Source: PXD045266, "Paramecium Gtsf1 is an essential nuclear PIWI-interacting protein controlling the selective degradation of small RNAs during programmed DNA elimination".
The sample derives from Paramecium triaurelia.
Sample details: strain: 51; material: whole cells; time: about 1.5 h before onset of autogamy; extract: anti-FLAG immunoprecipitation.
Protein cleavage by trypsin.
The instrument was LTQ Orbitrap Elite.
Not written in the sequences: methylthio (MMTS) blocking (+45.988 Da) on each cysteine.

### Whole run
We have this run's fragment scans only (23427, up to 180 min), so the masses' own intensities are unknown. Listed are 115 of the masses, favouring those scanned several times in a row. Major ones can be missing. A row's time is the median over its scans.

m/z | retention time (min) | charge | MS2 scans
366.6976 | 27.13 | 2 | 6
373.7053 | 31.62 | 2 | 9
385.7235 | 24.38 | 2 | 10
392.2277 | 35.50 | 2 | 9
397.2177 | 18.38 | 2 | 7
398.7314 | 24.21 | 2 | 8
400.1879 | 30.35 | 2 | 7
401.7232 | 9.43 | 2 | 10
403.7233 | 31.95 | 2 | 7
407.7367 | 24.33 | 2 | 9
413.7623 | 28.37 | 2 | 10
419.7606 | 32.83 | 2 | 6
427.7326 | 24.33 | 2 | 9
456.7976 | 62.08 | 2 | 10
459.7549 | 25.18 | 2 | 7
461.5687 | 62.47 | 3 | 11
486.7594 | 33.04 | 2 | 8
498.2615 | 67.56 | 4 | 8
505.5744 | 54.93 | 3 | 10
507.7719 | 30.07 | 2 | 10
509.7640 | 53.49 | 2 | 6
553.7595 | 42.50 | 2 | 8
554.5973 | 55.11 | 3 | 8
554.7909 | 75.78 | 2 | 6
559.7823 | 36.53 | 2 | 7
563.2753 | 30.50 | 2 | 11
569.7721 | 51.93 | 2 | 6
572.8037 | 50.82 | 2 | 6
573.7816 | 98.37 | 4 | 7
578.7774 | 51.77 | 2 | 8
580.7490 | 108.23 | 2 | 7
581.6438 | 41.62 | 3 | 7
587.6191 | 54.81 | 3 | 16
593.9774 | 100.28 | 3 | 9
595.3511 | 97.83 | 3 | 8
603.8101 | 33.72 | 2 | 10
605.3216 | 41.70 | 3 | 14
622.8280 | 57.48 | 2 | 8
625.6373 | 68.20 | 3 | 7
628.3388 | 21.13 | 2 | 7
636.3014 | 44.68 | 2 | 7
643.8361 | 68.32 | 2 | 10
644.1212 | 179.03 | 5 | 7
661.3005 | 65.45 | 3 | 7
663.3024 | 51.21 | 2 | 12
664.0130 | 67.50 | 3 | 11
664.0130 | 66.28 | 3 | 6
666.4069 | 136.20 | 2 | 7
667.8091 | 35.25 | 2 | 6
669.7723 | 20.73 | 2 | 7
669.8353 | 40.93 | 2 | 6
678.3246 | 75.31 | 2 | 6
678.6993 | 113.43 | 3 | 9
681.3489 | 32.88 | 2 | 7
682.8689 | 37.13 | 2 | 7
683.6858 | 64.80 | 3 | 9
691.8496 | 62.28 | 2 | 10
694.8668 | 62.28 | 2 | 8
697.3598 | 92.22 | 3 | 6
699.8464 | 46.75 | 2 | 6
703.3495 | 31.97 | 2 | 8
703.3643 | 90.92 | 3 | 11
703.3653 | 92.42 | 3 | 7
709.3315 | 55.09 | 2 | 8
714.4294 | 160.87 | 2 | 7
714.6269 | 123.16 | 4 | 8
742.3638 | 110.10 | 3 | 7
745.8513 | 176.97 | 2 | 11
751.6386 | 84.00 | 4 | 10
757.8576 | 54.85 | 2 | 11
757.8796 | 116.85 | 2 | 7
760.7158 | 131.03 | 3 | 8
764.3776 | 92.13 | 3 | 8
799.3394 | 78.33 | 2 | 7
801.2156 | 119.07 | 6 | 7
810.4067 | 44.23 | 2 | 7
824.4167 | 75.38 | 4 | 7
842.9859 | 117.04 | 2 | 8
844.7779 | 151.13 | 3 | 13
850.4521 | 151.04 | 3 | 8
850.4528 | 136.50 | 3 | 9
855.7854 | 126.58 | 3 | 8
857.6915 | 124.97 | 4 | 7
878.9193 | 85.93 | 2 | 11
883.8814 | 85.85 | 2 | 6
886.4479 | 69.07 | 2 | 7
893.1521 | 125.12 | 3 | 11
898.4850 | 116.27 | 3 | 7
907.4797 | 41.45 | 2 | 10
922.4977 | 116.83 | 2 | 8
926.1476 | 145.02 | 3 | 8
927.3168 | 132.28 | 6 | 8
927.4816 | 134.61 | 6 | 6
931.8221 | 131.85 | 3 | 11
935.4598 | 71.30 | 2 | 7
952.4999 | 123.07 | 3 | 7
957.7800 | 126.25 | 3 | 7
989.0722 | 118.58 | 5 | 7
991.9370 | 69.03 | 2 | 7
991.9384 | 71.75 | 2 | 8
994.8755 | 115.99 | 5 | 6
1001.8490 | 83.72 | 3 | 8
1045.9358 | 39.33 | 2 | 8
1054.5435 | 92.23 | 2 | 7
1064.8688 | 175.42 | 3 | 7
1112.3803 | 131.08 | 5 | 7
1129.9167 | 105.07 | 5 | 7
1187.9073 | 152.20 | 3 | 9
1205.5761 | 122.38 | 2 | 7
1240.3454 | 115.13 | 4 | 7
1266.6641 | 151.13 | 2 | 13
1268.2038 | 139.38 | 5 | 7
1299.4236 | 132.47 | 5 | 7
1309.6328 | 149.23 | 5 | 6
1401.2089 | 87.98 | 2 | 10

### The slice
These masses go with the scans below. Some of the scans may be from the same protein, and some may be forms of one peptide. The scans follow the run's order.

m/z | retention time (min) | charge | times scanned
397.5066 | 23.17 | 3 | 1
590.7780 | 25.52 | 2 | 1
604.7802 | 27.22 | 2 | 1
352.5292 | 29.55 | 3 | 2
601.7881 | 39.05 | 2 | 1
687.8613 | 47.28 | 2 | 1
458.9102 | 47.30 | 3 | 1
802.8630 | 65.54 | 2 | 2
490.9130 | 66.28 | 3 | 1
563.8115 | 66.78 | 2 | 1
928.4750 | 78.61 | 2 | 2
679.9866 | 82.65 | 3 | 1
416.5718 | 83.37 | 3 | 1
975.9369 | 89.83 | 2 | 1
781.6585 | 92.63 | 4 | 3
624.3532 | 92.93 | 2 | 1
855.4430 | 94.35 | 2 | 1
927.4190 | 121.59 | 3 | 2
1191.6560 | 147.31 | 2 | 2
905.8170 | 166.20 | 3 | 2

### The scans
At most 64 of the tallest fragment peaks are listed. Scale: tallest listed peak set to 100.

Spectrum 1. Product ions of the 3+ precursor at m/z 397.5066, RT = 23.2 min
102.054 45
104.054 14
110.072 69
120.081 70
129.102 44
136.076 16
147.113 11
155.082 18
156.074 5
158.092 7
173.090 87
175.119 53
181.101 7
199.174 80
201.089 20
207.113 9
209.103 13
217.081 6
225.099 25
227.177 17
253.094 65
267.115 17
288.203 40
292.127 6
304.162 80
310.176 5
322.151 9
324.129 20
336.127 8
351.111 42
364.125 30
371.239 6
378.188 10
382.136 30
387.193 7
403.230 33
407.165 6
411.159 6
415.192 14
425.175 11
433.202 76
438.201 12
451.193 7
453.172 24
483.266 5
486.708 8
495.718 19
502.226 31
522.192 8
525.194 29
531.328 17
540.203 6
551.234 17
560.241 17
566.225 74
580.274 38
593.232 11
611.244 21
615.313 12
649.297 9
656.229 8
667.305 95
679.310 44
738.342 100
Ion assignments: y(1) at 175.119 | y(2) at 304.162 | y(3) at 433.202 | y(4) at 580.274 | y(5) at 667.305 | y(6) at 738.342 | y(7)(2+) at 438.201 | y(8)(2+) at 495.718 | y(9)(2+) at 560.241 | b(2) at 201.089 | b(4) at 453.172 | b(6) at 611.244 | y(1)-17 at 158.092 | y(3)-18 at 415.192 | y(5)-18 at 649.297 | y(8)-18(2+) at 486.708 | y(9)-18(2+) at 551.234 | b(6)-18 at 593.232 | a(2) at 173.090 | a(4) at 425.175 | int(HA) at 209.103 | int(DH-28) at 225.099 | int(DH) at 253.094 | int(DHA) at 324.129 | int(EDH-18) at 364.125 | int(EDH) at 382.136 | int(DHAS) at 411.159 | Imm-E at 102.054 | Imm-H at 110.072 | Imm-F at 120.081
Peptide candidates:
* AEDHASFEER 99%

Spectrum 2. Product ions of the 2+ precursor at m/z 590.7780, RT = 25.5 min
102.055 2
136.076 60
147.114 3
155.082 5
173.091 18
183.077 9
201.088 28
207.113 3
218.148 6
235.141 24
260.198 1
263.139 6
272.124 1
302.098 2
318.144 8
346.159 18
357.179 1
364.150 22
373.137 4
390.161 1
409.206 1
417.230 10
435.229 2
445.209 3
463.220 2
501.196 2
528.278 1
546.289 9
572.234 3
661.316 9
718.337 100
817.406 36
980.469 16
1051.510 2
Ion assignments: y(1) at 147.114 | y(2) at 218.148 | y(5) at 546.289 | y(6) at 661.316 | y(7) at 718.337 | y(8) at 817.406 | y(8)(2+) at 409.206 | y(9) at 980.469 | y(10) at 1051.510 | b(2) at 201.088 | b(3) at 364.150 | b(4) at 463.220 | y(5)-18 at 528.278 | b(2)-18 at 183.077 | b(4)-18 at 445.209 | a(1) at 102.055 | a(2) at 173.091 | int(YV) at 263.139 | int(VGD) at 272.124 | int(GDE) at 302.098 | int(GDEA) at 373.137 | Imm-Y at 136.076
Peptide candidates:
* EAYVGDEAQAK 99%

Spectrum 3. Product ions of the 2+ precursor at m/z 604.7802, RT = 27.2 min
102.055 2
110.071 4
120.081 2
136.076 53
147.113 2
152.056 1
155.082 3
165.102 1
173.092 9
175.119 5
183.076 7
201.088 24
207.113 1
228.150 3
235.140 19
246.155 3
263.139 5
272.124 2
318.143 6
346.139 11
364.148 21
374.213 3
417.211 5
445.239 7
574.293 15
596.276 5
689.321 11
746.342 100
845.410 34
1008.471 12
Ion assignments: y(1) at 175.119 | y(2) at 246.155 | y(3) at 374.213 | y(5) at 574.293 | y(6) at 689.321 | y(7) at 746.342 | y(8) at 845.410 | y(9) at 1008.471 | b(2) at 201.088 | b(3) at 364.148 | b(2)-18 at 183.076 | b(3)-18 at 346.139 | a(1) at 102.055 | a(2) at 173.092 | int(YV) at 263.139 | int(VGD) at 272.124 | Imm-Y at 136.076
Peptide candidates:
* EAYVGDEAQAR 99%

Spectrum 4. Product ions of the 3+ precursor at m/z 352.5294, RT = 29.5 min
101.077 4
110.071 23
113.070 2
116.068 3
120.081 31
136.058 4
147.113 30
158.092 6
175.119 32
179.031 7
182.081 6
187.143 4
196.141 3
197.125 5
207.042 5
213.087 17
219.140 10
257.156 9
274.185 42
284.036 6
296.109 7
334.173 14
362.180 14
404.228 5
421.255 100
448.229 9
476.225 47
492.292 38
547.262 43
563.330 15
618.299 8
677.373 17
Ion assignments: y(1) at 175.119 | y(2) at 274.185 | y(3) at 421.255 | y(4) at 492.292 | y(5) at 563.330 | y(6) at 677.373 | y(1)-17 at 158.092 | y(3)-17 at 404.228 | b(3)-17 at 362.180 | b(4)-17 at 476.225 | b(5)-17 at 547.262 | b(6)-17 at 618.299 | Imm-H at 110.071 | Imm-F at 120.081
Peptide candidates:
* QLHNAAFVR 99%

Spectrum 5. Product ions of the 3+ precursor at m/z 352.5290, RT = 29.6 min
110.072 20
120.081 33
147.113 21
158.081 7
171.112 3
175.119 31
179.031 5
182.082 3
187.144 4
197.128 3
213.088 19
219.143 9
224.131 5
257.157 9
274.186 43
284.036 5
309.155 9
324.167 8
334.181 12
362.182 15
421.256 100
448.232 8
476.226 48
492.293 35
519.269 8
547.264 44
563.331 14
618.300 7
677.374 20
The same precursor as scan 4 and at about the same time. Shared peaks include scan 4's y(1), y(2), y(3), y(4), y(5) and y(6).
Ion assignments: y(1) at 175.119 | y(2) at 274.186 | y(3) at 421.256 | y(4) at 492.293 | y(5) at 563.331 | y(6) at 677.374 | b(3)-17 at 362.182 | b(4)-17 at 476.226 | b(5)-17 at 547.264 | b(6)-17 at 618.300 | Imm-H at 110.072 | Imm-F at 120.081
Peptide candidates:
* QLHNAAFVR 99%

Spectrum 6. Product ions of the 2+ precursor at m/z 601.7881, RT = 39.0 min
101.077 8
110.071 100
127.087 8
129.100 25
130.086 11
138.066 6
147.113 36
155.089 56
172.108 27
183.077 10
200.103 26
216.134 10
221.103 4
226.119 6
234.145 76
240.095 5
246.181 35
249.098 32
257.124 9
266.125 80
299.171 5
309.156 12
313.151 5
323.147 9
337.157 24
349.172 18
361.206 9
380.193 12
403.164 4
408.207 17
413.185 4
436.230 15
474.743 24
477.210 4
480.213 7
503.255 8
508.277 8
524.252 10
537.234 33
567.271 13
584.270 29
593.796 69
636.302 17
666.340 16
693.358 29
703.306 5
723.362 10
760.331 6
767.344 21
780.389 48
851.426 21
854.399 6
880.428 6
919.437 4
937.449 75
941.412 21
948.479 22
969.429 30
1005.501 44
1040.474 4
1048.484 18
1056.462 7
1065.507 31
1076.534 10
Ion assignments: y(1) at 147.113 | y(2) at 234.145 | y(3) at 349.172 | y(4) at 480.213 | y(5) at 537.234 | y(6) at 636.302 | y(7) at 767.344 | y(8) at 880.428 | y(9) at 937.449 | y(10) at 1065.507 | b(2) at 266.125 | b(3) at 323.147 | b(4) at 436.230 | b(5) at 567.271 | b(6) at 666.340 | b(7) at 723.362 | b(8) at 854.399 | b(9) at 969.429 | b(10) at 1056.462 | y(1)-17 at 130.086 | y(2)-18 at 216.134 | y(9)-18 at 919.437 | y(10)-17 at 1048.484 | y(10)-18(2+) at 524.252 | b(2)-17 at 249.098 | int(QGI) at 299.171 | int(VGMD) at 403.164 | Imm-H at 110.071
Peptide candidates:
* HQGIMVGMDSK 99%

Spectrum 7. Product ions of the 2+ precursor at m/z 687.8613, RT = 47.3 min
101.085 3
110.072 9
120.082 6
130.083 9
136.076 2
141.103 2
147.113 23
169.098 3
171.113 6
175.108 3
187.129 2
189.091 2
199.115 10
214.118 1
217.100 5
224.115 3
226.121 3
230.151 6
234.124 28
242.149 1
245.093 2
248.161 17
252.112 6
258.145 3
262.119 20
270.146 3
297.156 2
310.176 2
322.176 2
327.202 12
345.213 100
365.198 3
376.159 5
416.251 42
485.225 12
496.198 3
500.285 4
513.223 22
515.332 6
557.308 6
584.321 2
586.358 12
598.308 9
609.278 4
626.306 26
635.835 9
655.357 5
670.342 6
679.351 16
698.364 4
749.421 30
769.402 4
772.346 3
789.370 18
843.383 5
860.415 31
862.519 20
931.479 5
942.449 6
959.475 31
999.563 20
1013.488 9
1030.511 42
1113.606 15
Ion assignments: y(1) at 147.113 | y(2) at 248.161 | y(3) at 345.213 | y(4) at 416.251 | y(6) at 586.358 | y(7) at 749.421 | y(9) at 999.563 | y(9)(2+) at 500.285 | y(10) at 1113.606 | y(10)(2+) at 557.308 | b(2) at 262.119 | b(3) at 376.159 | b(4) at 513.223 | b(5) at 626.306 | b(6) at 789.370 | b(7) at 860.415 | b(8) at 959.475 | b(9) at 1030.511 | y(2)-18 at 230.151 | y(3)-18 at 327.202 | b(2)-17 at 245.093 | b(4)-17 at 496.198 | b(5)-17 at 609.278 | b(6)-17 at 772.346 | b(7)-17 at 843.383 | b(8)-17 at 942.449 | b(9)-17 at 1013.488 | a(2) at 234.124 | a(4) at 485.225 | a(5) at 598.308 | a(8) at 931.479 | precursor-17(2+) at 679.351 | int(AP-28) at 141.103 | int(AP) at 169.098 | int(AV) at 171.113 | int(AVA) at 242.149 | int(APT) at 270.146 | Imm-H at 110.072 | Imm-F at 120.082 | Imm-Y at 136.076
Peptide candidates:
* NFNHLYAVAPTK 99%

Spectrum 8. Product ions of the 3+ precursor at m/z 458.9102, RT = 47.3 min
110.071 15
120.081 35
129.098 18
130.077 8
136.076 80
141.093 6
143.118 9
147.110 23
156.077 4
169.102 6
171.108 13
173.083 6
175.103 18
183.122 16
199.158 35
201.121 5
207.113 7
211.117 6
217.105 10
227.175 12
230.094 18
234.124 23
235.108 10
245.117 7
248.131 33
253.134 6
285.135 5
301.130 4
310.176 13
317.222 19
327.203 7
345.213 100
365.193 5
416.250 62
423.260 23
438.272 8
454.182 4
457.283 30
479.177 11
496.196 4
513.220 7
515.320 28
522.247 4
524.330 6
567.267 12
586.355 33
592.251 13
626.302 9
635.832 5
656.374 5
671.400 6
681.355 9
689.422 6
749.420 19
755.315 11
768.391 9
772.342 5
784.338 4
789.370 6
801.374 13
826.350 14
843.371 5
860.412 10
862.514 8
Same neutral mass as scan 7, in a different charge state and at about the same time. Shared peaks include that scan's b(4), b(5), b(6), b(7), y(3), y(4), y(6) and y(7).
Ion assignments: y(3) at 345.213 | y(4) at 416.250 | y(5) at 515.320 | y(6) at 586.355 | y(7) at 749.420 | y(8) at 862.514 | b(4) at 513.220 | b(5) at 626.302 | b(6) at 789.370 | b(7) at 860.412 | y(3)-18 at 327.203 | b(4)-17 at 496.196 | b(6)-17 at 772.342 | b(7)-17 at 843.371 | a(2) at 234.124 | int(YA-28) at 207.113 | int(YA) at 235.108 | int(NHL) at 365.193 | Imm-H at 110.071 | Imm-F at 120.081 | Imm-Y at 136.076
Peptide candidates:
* NFNHLYAVAPTK 99%

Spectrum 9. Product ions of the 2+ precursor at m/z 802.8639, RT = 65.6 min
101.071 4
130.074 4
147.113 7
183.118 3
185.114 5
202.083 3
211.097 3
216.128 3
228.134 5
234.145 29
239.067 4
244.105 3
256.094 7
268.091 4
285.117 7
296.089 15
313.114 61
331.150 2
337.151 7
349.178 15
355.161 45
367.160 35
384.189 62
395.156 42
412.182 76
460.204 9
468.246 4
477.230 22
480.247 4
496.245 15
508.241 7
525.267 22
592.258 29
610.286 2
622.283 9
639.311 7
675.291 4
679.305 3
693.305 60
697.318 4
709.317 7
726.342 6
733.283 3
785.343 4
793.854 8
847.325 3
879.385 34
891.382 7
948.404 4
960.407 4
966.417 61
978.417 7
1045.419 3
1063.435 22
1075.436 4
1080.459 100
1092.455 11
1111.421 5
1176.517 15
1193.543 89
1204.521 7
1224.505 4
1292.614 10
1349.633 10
Ion assignments: no ion series assigned
Peptide candidates: no confident match

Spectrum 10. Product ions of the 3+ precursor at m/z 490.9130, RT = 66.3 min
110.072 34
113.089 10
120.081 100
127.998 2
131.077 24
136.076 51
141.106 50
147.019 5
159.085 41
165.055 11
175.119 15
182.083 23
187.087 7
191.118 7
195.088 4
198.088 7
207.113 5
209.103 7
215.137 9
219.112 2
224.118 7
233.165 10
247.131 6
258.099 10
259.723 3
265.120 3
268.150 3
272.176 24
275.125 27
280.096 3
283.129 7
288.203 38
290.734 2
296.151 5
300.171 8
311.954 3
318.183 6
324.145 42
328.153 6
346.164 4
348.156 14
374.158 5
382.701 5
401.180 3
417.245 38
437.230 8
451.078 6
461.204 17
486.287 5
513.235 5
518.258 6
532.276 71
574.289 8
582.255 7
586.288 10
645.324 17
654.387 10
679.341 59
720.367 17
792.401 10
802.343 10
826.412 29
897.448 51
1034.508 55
Ion assignments: y(1) at 175.119 | y(2) at 288.203 | y(3) at 417.245 | y(4) at 532.276 | y(5) at 679.341 | y(6) at 826.412 | y(7) at 897.448 | y(8) at 1034.508 | y(9)(2+) at 586.288 | b(2) at 300.171 | b(3) at 437.230 | b(4) at 574.289 | b(5) at 645.324 | b(6) at 792.401 | a(2) at 272.176 | int(AF-28) at 191.118 | int(HA) at 209.103 | int(AF) at 219.112 | int(HH-28) at 247.131 | int(HH) at 275.125 | int(WH-28) at 296.151 | int(WH) at 324.145 | int(HHA) at 346.164 | int(WHH) at 461.204 | Imm-H at 110.072 | Imm-F at 120.081
Peptide candidates:
* IWHHAFFN(+0.98)ELR 99%

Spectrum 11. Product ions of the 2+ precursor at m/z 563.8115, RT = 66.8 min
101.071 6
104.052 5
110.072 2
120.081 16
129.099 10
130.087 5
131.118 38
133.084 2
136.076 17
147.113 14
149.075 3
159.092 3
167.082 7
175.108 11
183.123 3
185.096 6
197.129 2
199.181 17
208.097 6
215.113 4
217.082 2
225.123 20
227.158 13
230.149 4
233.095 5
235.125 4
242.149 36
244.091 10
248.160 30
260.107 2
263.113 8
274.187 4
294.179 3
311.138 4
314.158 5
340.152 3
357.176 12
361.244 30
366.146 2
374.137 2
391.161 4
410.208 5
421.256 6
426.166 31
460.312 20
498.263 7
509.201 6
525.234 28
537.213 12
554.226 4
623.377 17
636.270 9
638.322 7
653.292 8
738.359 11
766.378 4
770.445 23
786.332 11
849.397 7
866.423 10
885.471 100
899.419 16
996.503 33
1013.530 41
Ion assignments: y(1) at 147.113 | y(2) at 248.160 | y(3) at 361.244 | y(4) at 460.312 | y(5) at 623.377 | y(6) at 770.445 | y(7) at 885.471 | y(8) at 1013.530 | b(2) at 242.149 | b(3) at 357.176 | b(6) at 766.378 | y(1)-17 at 130.087 | y(2)-18 at 230.149 | y(8)-17 at 996.503 | y(8)-18(2+) at 498.263 | b(2)-17 at 225.123 | b(3)-17 at 340.152 | int(QD) at 244.091 | int(FY) at 311.138 | int(QDF) at 391.161 | int(FYV) at 410.208 | int(DFY) at 426.166 | int(DFYV) at 525.234 | int(QDFY) at 554.226 | Imm-Q at 101.071 | Imm-F at 120.081 | Imm-Y at 136.076
Peptide candidates:
* IQDFYVITK 50%
* LQDFYVITK 50%
The sequence fits with Ile and with Leu.

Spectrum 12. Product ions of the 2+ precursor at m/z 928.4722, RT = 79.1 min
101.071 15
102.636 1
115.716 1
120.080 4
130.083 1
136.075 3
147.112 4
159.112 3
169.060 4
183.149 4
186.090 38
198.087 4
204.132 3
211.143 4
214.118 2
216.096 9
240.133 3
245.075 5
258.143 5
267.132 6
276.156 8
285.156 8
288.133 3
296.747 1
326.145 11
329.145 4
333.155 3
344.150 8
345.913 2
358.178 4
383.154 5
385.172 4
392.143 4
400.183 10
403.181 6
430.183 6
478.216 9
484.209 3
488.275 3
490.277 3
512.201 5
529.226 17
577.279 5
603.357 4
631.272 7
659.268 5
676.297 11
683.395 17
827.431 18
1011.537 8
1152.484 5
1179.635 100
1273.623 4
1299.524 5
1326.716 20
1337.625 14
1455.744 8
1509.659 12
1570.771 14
Ion assignments: y(1) at 147.112 | y(2) at 276.156 | y(4) at 478.216 | y(5) at 577.279 | y(7) at 827.431 | y(9) at 1011.537 | y(11) at 1179.635 | y(12) at 1326.716 | y(13) at 1455.744 | y(14) at 1570.771 | b(2) at 186.090 | b(3) at 285.156 | b(4) at 400.183 | b(5) at 529.226 | b(6) at 676.297 | y(2)-18 at 258.143 | b(2)-17 at 169.060 | b(4)-17 at 383.154 | b(5)-17 at 512.201 | b(6)-17 at 659.268 | int(NV) at 214.118 | int(PAA) at 240.133 | int(DE) at 245.075 | int(NVD) at 329.145 | int(DEF) at 392.143 | int(PAAIH) at 490.277 | int(PAAIHI) at 603.357 | Imm-F at 120.080
Peptide candidates:
* ANVDEFPAAIHIVSDEK isolated at M+1 90%

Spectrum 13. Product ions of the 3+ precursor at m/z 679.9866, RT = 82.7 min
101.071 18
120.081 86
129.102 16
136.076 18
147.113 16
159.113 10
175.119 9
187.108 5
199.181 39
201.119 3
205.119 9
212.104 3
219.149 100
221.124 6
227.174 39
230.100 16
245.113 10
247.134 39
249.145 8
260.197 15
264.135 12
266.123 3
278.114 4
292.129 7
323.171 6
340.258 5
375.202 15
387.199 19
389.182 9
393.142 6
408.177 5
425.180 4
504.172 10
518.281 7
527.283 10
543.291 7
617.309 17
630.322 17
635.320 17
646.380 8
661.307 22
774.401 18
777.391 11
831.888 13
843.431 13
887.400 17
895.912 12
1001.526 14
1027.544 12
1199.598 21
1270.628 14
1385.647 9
Ion assignments: y(1) at 147.113 | y(2) at 260.197 | y(4) at 518.281 | y(5) at 646.380 | y(8) at 1027.544 | y(10) at 1199.598 | y(11) at 1270.628 | y(12) at 1385.647 | y(14)(2+) at 831.888 | y(15)(2+) at 895.912 | b(3) at 375.202 | y(1)-18 at 129.102 | y(15)-17(2+) at 887.400 | a(2) at 219.149 | int(QY-28) at 264.135 | int(YN) at 278.114 | int(QY) at 292.129 | int(YND) at 393.142 | Imm-Q at 101.071 | Imm-F at 120.081 | Imm-Y at 136.076
Peptide candidates:
* FVQYNDAGDSFFKEELK isolated at M+1 80%
* FVQYN(+0.98)DAGDSFFKEELK 10%
Either deamidation, or the instrument picked a heavier isotope.

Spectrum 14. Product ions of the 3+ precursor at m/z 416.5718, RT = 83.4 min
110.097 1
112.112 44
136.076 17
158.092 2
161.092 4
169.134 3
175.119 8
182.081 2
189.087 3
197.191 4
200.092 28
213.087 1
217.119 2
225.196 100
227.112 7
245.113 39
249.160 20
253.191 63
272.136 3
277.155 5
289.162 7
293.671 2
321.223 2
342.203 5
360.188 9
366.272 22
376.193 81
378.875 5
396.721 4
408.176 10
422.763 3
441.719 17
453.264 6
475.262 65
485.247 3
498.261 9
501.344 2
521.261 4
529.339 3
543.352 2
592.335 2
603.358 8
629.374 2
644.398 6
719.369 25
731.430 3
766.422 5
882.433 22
Ion assignments: no ion series assigned
Peptide candidates: not identified

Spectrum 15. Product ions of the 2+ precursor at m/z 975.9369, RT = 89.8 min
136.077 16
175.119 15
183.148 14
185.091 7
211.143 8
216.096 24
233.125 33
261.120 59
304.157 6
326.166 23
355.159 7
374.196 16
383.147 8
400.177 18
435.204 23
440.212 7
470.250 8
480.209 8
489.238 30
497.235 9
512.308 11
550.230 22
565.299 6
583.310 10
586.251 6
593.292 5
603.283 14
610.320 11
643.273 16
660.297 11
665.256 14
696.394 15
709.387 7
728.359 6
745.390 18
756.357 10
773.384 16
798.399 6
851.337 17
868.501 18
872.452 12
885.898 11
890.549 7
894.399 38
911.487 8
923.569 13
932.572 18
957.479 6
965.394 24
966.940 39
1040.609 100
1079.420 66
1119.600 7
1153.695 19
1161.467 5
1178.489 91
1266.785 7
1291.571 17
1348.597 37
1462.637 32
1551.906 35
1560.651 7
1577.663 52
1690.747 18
Ion assignments: y(1) at 175.119 | y(2) at 304.157 | y(3) at 435.204 | y(4) at 550.230 | y(5) at 665.256 | y(6) at 851.337 | y(8) at 1079.420 | y(9) at 1178.489 | y(10) at 1291.571 | y(11) at 1348.597 | y(12) at 1462.637 | y(13) at 1577.663 | y(14) at 1690.747 | y(15)(2+) at 894.399 | b(2) at 261.120 | b(4) at 489.238 | b(5) at 603.283 | b(6) at 660.297 | b(7) at 773.384 | b(8) at 872.452 | y(9)-17 at 1161.467 | y(13)-17 at 1560.651 | y(15)-17(2+) at 885.898 | b(5)-17 at 586.251 | b(6)-17 at 643.273 | b(7)-17 at 756.357 | a(2) at 233.125 | a(7) at 745.390 | precursor-18(2+) at 966.940 | int(PI-28) at 183.148 | int(PI) at 211.143 | int(PIDN) at 440.212 | int(PIDNG) at 497.235 | int(PIDNGI) at 610.320 | Imm-Y at 136.077
Peptide candidates:
* YPIDNGIVNNWDDMER 99%

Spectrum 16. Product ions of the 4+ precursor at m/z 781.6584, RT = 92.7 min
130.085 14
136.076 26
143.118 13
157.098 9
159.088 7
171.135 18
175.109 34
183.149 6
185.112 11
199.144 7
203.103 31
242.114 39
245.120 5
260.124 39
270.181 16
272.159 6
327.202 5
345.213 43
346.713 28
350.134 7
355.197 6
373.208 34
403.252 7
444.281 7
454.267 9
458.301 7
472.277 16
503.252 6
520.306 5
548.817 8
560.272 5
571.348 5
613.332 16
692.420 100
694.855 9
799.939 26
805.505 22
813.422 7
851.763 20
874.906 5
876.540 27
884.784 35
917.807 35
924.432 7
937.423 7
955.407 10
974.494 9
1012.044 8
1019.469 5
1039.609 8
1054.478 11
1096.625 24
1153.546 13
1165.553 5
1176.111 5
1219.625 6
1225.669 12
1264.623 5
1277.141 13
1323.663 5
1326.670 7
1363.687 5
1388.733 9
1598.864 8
Ion assignments: y(6) at 692.420 | y(6)(2+) at 346.713 | y(7) at 805.505 | y(7)(2+) at 403.252 | y(8) at 876.540 | y(9) at 1039.609 | y(9)(2+) at 520.306 | y(10) at 1096.625 | y(10)(2+) at 548.817 | y(11) at 1225.669 | y(11)(2+) at 613.332 | y(12) at 1388.733 | y(14) at 1598.864 | y(14)(2+) at 799.939 | y(18)(2+) at 1012.044 | y(22)(2+) at 1176.111 | y(23)(2+) at 1219.625 | y(23)(3+) at 813.422 | y(24)(2+) at 1277.141 | y(24)(3+) at 851.763 | y(25)(2+) at 1326.670 | y(25)(3+) at 884.784 | y(26)(3+) at 917.807 | b(2) at 203.103 | b(3) at 260.124 | b(4) at 373.208 | b(5) at 472.277 | b(6) at 571.348 | b(3)-18 at 242.114 | b(4)-18 at 355.197 | b(5)-18 at 454.267 | a(2) at 175.109 | a(4) at 345.213 | a(5) at 444.281 | int(GV) at 157.098 | int(VV) at 199.144 | int(GIV) at 270.181 | int(TGI) at 272.159 | int(YEG) at 350.134 | int(PIYE) at 503.252 | int(PIYEG) at 560.272 | Imm-Y at 136.076
Peptide candidates:
* TTGIVVDSGDGVSHTVPIYEGYALPHAVLR 99%

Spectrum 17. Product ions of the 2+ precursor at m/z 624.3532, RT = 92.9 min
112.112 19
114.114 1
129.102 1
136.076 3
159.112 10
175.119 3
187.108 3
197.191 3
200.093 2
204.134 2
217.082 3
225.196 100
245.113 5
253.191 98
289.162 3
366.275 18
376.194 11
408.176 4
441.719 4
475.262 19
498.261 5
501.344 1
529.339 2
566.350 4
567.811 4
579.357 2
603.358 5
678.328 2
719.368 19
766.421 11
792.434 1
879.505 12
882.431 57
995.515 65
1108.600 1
Ion assignments: no ion series assigned
Peptide candidates: none found

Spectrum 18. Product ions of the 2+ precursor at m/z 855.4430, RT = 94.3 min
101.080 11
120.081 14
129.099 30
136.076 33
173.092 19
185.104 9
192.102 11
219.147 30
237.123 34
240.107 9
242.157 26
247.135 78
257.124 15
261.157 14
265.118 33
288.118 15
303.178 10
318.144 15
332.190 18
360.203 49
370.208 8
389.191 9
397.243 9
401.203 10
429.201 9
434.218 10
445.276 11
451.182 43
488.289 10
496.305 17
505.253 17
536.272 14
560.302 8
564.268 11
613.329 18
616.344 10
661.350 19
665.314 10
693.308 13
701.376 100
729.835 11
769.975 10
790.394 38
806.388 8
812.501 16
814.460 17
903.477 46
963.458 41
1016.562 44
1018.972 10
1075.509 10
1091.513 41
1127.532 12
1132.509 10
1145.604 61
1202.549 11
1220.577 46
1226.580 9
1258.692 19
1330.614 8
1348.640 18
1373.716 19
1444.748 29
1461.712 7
Ion assignments: y(2) at 261.157 | y(3) at 332.190 | y(4) at 445.276 | y(5) at 560.302 | y(6) at 661.350 | y(7) at 790.394 | y(8) at 903.477 | y(9) at 1016.562 | y(10) at 1145.604 | y(11) at 1258.692 | y(12) at 1373.716 | y(13) at 1444.748 | b(2) at 265.118 | b(4) at 451.182 | b(5) at 564.268 | b(6) at 693.308 | b(7) at 806.388 | b(3)-18 at 318.144 | a(2) at 237.123 | a(5) at 536.272 | a(6) at 665.314 | int(TAD) at 288.118 | int(TADI) at 401.203 | int(ADIE) at 429.201 | Imm-Y at 136.076
Peptide candidates:
* YTADIELLETDIANK isolated at M+1 90%

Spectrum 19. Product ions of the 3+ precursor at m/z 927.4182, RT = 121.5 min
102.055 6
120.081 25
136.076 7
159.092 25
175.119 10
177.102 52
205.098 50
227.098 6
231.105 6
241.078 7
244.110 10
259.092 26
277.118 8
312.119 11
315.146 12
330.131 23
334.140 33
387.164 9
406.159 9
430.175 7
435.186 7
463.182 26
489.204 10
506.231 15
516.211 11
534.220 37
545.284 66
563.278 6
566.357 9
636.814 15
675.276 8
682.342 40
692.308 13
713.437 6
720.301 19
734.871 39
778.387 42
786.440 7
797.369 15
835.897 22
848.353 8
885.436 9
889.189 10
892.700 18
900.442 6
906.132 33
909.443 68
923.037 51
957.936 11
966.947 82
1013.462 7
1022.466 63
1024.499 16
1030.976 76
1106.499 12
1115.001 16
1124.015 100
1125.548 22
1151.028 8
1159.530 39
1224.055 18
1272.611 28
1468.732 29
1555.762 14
Ion assignments: y(1) at 175.119 | y(4) at 545.284 | y(5) at 682.342 | y(6) at 797.369 | y(8) at 1024.499 | y(9) at 1125.548 | y(9)(2+) at 563.278 | y(10) at 1272.611 | y(10)(2+) at 636.814 | y(12) at 1468.732 | y(12)(2+) at 734.871 | y(13) at 1555.762 | y(13)(2+) at 778.387 | y(14)(2+) at 835.897 | y(15)(2+) at 909.443 | y(16)(2+) at 966.947 | y(17)(2+) at 1030.976 | y(18)(2+) at 1124.015 | y(19)(2+) at 1159.530 | y(20)(2+) at 1224.055 | b(2) at 205.098 | b(3) at 334.140 | b(4) at 463.182 | b(5) at 534.220 | b(6) at 720.301 | b(7) at 848.353 | y(16)-18(2+) at 957.936 | y(17)-17(2+) at 1022.466 | y(18)-18(2+) at 1115.001 | y(19)-17(2+) at 1151.028 | b(5)-18 at 516.211 | a(2) at 177.102 | a(4) at 435.186 | a(6) at 692.308 | int(EE) at 259.092 | int(FE) at 277.118 | int(EEA-18) at 312.119 | int(WQ) at 315.146 | int(EEA) at 330.131 | int(EAW) at 387.164 | int(FEE) at 406.159 | int(WQD) at 430.175 | Imm-E at 102.055 | Imm-F at 120.081 | Imm-W at 159.092
Peptide candidates:
* GFEEAWQDFDSPVFTNLDHPSWR 99%

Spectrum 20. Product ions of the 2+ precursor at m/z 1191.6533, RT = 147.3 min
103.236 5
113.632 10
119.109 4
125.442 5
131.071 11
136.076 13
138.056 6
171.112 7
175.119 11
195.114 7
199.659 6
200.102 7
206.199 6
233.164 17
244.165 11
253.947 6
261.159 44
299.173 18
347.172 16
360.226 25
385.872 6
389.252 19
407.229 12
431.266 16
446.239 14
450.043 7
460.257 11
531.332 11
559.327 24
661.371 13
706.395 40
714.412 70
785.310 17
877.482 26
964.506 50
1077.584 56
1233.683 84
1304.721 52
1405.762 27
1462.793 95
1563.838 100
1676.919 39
Ion assignments: y(1) at 175.119 | y(3) at 389.252 | y(6) at 714.412 | y(7) at 877.482 | y(8) at 964.506 | y(9) at 1077.584 | y(11) at 1233.683 | y(12) at 1304.721 | y(13) at 1405.762 | y(14) at 1462.793 | y(15) at 1563.838 | y(16) at 1676.919 | b(2) at 261.159 | b(3) at 360.226 | b(4) at 431.266 | b(5) at 559.327 | b(6) at 706.395 | a(2) at 233.164 | a(5) at 531.332 | int(VA) at 171.112 | int(AQ) at 200.102 | int(VAQ) at 299.173 | int(AQF) at 347.172 | int(VAQF) at 446.239 | int(AQFI) at 460.257 | Imm-Y at 136.076
Peptide candidates:
* FIVAQFITGTAGVISYPLDTIR 99%

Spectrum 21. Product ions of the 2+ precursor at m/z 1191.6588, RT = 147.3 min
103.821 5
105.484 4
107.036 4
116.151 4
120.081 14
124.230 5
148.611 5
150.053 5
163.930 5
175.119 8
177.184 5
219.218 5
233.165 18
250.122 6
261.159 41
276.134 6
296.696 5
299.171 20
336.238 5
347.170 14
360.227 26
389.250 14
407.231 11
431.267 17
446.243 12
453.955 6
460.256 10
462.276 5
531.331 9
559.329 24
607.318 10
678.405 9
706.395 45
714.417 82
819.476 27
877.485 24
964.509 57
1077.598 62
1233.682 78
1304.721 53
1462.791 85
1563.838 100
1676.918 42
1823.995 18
The same precursor as scan 20 and at about the same time. Recurring here: scan 20's y(7), y(8), y(9), y(11), y(12), y(14), y(15) and y(16).
Ion assignments: y(1) at 175.119 | y(3) at 389.250 | y(6) at 714.417 | y(7) at 877.485 | y(8) at 964.509 | y(9) at 1077.598 | y(11) at 1233.682 | y(12) at 1304.721 | y(14) at 1462.791 | y(15) at 1563.838 | y(16) at 1676.918 | y(17) at 1823.995 | b(2) at 261.159 | b(3) at 360.227 | b(4) at 431.267 | b(5) at 559.329 | b(6) at 706.395 | b(7) at 819.476 | a(2) at 233.165 | a(5) at 531.331 | int(QF) at 276.134 | int(VAQ) at 299.171 | int(AQF) at 347.170 | int(VAQF) at 446.243 | int(AQFI) at 460.256 | Imm-F at 120.081
Peptide candidates:
* FIVAQFITGTAGVISYPLDTIR 99%

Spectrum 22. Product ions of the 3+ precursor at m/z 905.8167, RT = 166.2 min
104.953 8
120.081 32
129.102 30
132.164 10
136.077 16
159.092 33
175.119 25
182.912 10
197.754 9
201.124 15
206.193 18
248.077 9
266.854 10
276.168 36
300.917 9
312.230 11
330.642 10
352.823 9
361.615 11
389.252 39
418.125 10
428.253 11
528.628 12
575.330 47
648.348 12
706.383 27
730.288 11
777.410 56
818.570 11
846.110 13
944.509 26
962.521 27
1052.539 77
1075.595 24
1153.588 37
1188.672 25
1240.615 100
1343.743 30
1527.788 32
Ion assignments: y(1) at 175.119 | y(3) at 389.252 | y(4) at 575.330 | y(5) at 706.383 | y(6) at 777.410 | y(8) at 1052.539 | y(9) at 1153.588 | y(10) at 1240.615 | y(13) at 1527.788 | b(2) at 276.168 | b(5) at 648.348 | b(9) at 962.521 | b(10) at 1075.595 | b(11) at 1188.672 | b(9)-18 at 944.509 | int(SI) at 201.124 | Imm-F at 120.081 | Imm-W at 159.092
Peptide candidates:
* KFSVWIGGSILSSLSTFQAMWITR 99%

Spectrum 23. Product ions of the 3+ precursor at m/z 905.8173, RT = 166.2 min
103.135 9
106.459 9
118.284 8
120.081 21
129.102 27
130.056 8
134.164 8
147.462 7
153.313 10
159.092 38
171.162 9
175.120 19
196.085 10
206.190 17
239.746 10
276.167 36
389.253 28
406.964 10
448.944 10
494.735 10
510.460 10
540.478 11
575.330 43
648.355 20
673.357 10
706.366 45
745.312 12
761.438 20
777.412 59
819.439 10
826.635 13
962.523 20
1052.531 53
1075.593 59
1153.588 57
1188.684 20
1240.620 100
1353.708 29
The same precursor as scan 22 and at about the same time. Recurring here: scan 22's y(1), y(3), y(4), y(5), y(6), y(8), y(9) and y(10).
Ion assignments: y(1) at 175.120 | y(3) at 389.253 | y(4) at 575.330 | y(5) at 706.366 | y(6) at 777.412 | y(8) at 1052.531 | y(9) at 1153.588 | y(10) at 1240.620 | y(11) at 1353.708 | b(2) at 276.167 | b(5) at 648.355 | b(6) at 761.438 | b(9) at 962.523 | b(10) at 1075.593 | b(11) at 1188.684 | b(13)-17(2+) at 673.357 | Imm-F at 120.081 | Imm-W at 159.092
Peptide candidates:
* KFSVWIGGSILSSLSTFQAMWITR 99%

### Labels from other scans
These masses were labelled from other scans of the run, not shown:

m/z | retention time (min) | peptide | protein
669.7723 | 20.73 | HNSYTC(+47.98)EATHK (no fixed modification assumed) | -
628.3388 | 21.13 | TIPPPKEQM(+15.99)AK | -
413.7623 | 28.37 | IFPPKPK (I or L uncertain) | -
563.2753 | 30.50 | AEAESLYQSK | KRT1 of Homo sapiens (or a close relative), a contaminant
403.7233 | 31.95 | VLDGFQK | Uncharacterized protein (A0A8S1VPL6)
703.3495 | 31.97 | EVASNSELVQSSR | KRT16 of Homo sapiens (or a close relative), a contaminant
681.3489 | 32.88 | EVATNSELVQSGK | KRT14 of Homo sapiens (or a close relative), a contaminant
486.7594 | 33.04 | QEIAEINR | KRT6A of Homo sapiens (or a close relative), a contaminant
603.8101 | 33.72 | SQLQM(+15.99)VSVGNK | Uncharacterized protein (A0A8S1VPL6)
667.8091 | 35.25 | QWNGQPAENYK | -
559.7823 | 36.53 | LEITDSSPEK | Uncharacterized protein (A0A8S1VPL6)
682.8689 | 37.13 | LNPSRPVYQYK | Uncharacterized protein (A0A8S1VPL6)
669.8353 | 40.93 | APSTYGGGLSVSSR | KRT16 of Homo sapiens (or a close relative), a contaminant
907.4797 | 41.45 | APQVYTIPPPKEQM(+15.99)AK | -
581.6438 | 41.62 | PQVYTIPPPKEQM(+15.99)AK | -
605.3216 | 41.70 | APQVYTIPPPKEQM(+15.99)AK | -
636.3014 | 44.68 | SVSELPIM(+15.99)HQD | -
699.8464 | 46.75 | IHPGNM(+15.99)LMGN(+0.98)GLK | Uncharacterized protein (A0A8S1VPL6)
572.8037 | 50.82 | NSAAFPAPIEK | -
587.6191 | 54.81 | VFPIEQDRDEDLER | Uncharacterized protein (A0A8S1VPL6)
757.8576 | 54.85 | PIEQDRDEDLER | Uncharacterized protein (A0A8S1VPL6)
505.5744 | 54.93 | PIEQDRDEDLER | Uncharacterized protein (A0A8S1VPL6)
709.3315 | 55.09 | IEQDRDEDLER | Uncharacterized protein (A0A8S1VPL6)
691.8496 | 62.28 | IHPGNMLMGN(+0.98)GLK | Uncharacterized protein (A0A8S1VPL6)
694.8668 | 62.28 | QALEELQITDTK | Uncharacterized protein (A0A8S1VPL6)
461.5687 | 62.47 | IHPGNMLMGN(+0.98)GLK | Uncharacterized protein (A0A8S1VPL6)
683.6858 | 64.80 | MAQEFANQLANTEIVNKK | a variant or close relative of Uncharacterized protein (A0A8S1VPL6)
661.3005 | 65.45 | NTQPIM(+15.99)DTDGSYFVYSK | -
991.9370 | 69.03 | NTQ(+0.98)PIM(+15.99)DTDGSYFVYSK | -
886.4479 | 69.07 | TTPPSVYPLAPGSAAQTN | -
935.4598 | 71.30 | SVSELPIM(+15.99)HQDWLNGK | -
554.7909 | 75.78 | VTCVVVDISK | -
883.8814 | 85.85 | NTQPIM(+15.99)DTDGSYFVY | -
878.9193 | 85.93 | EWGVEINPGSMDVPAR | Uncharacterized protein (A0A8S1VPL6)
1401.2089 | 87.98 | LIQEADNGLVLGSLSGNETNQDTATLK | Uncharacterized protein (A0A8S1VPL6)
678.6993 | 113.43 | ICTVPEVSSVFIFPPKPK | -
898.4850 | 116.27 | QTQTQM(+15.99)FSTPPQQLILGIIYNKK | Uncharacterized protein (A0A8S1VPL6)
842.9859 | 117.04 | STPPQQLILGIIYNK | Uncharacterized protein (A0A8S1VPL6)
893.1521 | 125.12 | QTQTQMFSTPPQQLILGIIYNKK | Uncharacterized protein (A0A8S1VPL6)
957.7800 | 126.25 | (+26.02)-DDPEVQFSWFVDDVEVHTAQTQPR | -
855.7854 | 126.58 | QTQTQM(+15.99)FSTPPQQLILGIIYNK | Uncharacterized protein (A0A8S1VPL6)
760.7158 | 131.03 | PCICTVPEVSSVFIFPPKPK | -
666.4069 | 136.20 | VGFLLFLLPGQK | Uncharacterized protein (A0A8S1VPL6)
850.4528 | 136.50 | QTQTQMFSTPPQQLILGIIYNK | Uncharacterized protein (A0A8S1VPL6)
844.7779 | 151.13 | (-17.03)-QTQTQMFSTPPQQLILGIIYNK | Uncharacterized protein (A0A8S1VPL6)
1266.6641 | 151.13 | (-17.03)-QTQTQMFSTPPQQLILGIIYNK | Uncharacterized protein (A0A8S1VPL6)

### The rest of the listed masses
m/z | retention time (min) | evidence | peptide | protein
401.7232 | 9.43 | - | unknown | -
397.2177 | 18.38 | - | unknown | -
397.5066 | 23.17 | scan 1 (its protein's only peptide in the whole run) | AEDHASFEER | Uncharacterized protein (A0A8S1XWN0) (rests on one peptide)
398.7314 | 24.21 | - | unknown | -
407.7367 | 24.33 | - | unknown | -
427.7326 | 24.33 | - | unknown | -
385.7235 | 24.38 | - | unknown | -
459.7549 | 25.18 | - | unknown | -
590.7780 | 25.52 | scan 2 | EAYVGDEAQAK | Actin (A0A8S1T6E2)
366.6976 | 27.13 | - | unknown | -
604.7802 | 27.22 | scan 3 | EAYVGDEAQAR | a variant or close relative of Actin (A0A8S1T6E2)
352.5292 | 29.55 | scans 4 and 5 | QLHNAAFVR | 60S ribosomal protein L7 (A0A8S1RWA4)
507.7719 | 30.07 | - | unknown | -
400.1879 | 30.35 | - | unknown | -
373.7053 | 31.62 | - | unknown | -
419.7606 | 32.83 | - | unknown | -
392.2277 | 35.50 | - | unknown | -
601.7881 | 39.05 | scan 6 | HQGIMVGMDSK | Actin (A0A8S1T6E2)
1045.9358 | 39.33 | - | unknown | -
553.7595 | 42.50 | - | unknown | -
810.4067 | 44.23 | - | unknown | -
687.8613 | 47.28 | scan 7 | NFNHLYAVAPTK | FAD/NAD(P)-binding domain-containing protein (A0A8S1UE42)
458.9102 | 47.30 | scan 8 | NFNHLYAVAPTK | FAD/NAD(P)-binding domain-containing protein (A0A8S1UE42)
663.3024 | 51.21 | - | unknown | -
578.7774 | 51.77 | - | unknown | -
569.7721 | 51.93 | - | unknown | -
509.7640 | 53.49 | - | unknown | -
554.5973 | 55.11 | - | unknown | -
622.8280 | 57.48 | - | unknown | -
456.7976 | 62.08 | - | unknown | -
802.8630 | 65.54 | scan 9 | unknown | -
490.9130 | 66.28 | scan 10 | IWHHAFFN(+0.98)ELR | Actin (A0A8S1T6E2)
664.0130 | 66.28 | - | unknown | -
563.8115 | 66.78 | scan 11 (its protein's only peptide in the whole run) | IQDFYVITK (I or L uncertain) | UBC core domain-containing protein (A0A8S1USZ5) (rests on one peptide)
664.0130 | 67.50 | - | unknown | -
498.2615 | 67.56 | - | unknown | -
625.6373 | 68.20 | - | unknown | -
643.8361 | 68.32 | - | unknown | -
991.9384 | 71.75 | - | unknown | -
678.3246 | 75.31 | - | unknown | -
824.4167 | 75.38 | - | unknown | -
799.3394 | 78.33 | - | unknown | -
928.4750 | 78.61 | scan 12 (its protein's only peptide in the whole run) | ANVDEFPAAIHIVSDEK isolated at M+1 | 60S ribosomal protein L10 (A0A8S1STN1) (rests on one peptide)
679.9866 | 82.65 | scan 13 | FVQYNDAGDSFFKEELK isolated at M+1 (uncertain) | FAD/NAD(P)-binding domain-containing protein (A0A8S1UE42)
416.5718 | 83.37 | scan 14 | unknown | -
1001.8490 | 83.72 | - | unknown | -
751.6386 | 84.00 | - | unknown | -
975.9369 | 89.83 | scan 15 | YPIDNGIVNNWDDMER | Actin (A0A8S1T6E2)
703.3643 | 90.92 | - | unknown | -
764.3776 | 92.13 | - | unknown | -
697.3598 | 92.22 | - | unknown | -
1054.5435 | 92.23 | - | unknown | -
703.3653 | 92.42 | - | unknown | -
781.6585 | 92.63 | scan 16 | TTGIVVDSGDGVSHTVPIYEGYALPHAVLR | Actin (A0A8S1T6E2)
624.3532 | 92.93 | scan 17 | unknown | -
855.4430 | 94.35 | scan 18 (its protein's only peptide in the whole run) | YTADIELLETDIANK isolated at M+1 | Uncharacterized protein (A0A8S1XWN0) (rests on one peptide)
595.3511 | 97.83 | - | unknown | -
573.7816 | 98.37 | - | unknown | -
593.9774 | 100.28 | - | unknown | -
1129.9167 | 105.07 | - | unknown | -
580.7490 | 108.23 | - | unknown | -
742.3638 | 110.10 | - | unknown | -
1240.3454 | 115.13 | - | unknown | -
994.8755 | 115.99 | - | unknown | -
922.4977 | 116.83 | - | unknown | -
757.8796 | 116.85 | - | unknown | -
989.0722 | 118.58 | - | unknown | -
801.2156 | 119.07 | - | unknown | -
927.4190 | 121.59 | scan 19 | GFEEAWQDFDSPVFTNLDHPSWR | FAD/NAD(P)-binding domain-containing protein (A0A8S1UE42)
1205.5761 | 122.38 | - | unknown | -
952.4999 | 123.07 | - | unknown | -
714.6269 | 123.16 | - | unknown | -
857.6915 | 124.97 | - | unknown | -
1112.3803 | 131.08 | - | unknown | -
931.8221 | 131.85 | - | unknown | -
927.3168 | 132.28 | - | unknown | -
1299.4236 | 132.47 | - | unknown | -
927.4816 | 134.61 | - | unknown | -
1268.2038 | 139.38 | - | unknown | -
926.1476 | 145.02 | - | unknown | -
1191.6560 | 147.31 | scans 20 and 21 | FIVAQFITGTAGVISYPLDTIR | ADP/ATP translocase (A0A8S1Y385)
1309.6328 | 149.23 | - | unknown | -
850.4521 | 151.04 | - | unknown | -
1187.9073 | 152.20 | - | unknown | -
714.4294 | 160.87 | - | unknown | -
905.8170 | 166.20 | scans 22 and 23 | KFSVWIGGSILSSLSTFQAMWITR | Actin (A0A8S1T6E2)
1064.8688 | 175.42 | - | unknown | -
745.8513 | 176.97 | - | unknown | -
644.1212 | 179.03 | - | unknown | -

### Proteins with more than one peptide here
- Scans 1 and 18: 2 peptides of Uncharacterized protein (POCTA_138.1.T1350141, A0A8S1XWN0, Paramecium octaurelia). These scans cover residues 118-132 and 151-160 of its 354 residues.
- Scans 2, 3, 6, 10, 15, 16, 22 and 23: 7 peptides of Actin (POCTA_138.1.T0200198, A0A8S1T6E2, Paramecium octaurelia) or of its close relatives.
- Scans 7, 8, 13 and 19: 3 peptides of FAD/NAD(P)-binding domain-containing protein (POCTA_138.1.T0410248, A0A8S1UE42, Paramecium octaurelia). These scans cover residues 147-169, 675-691 and 727-738 of its 912 residues.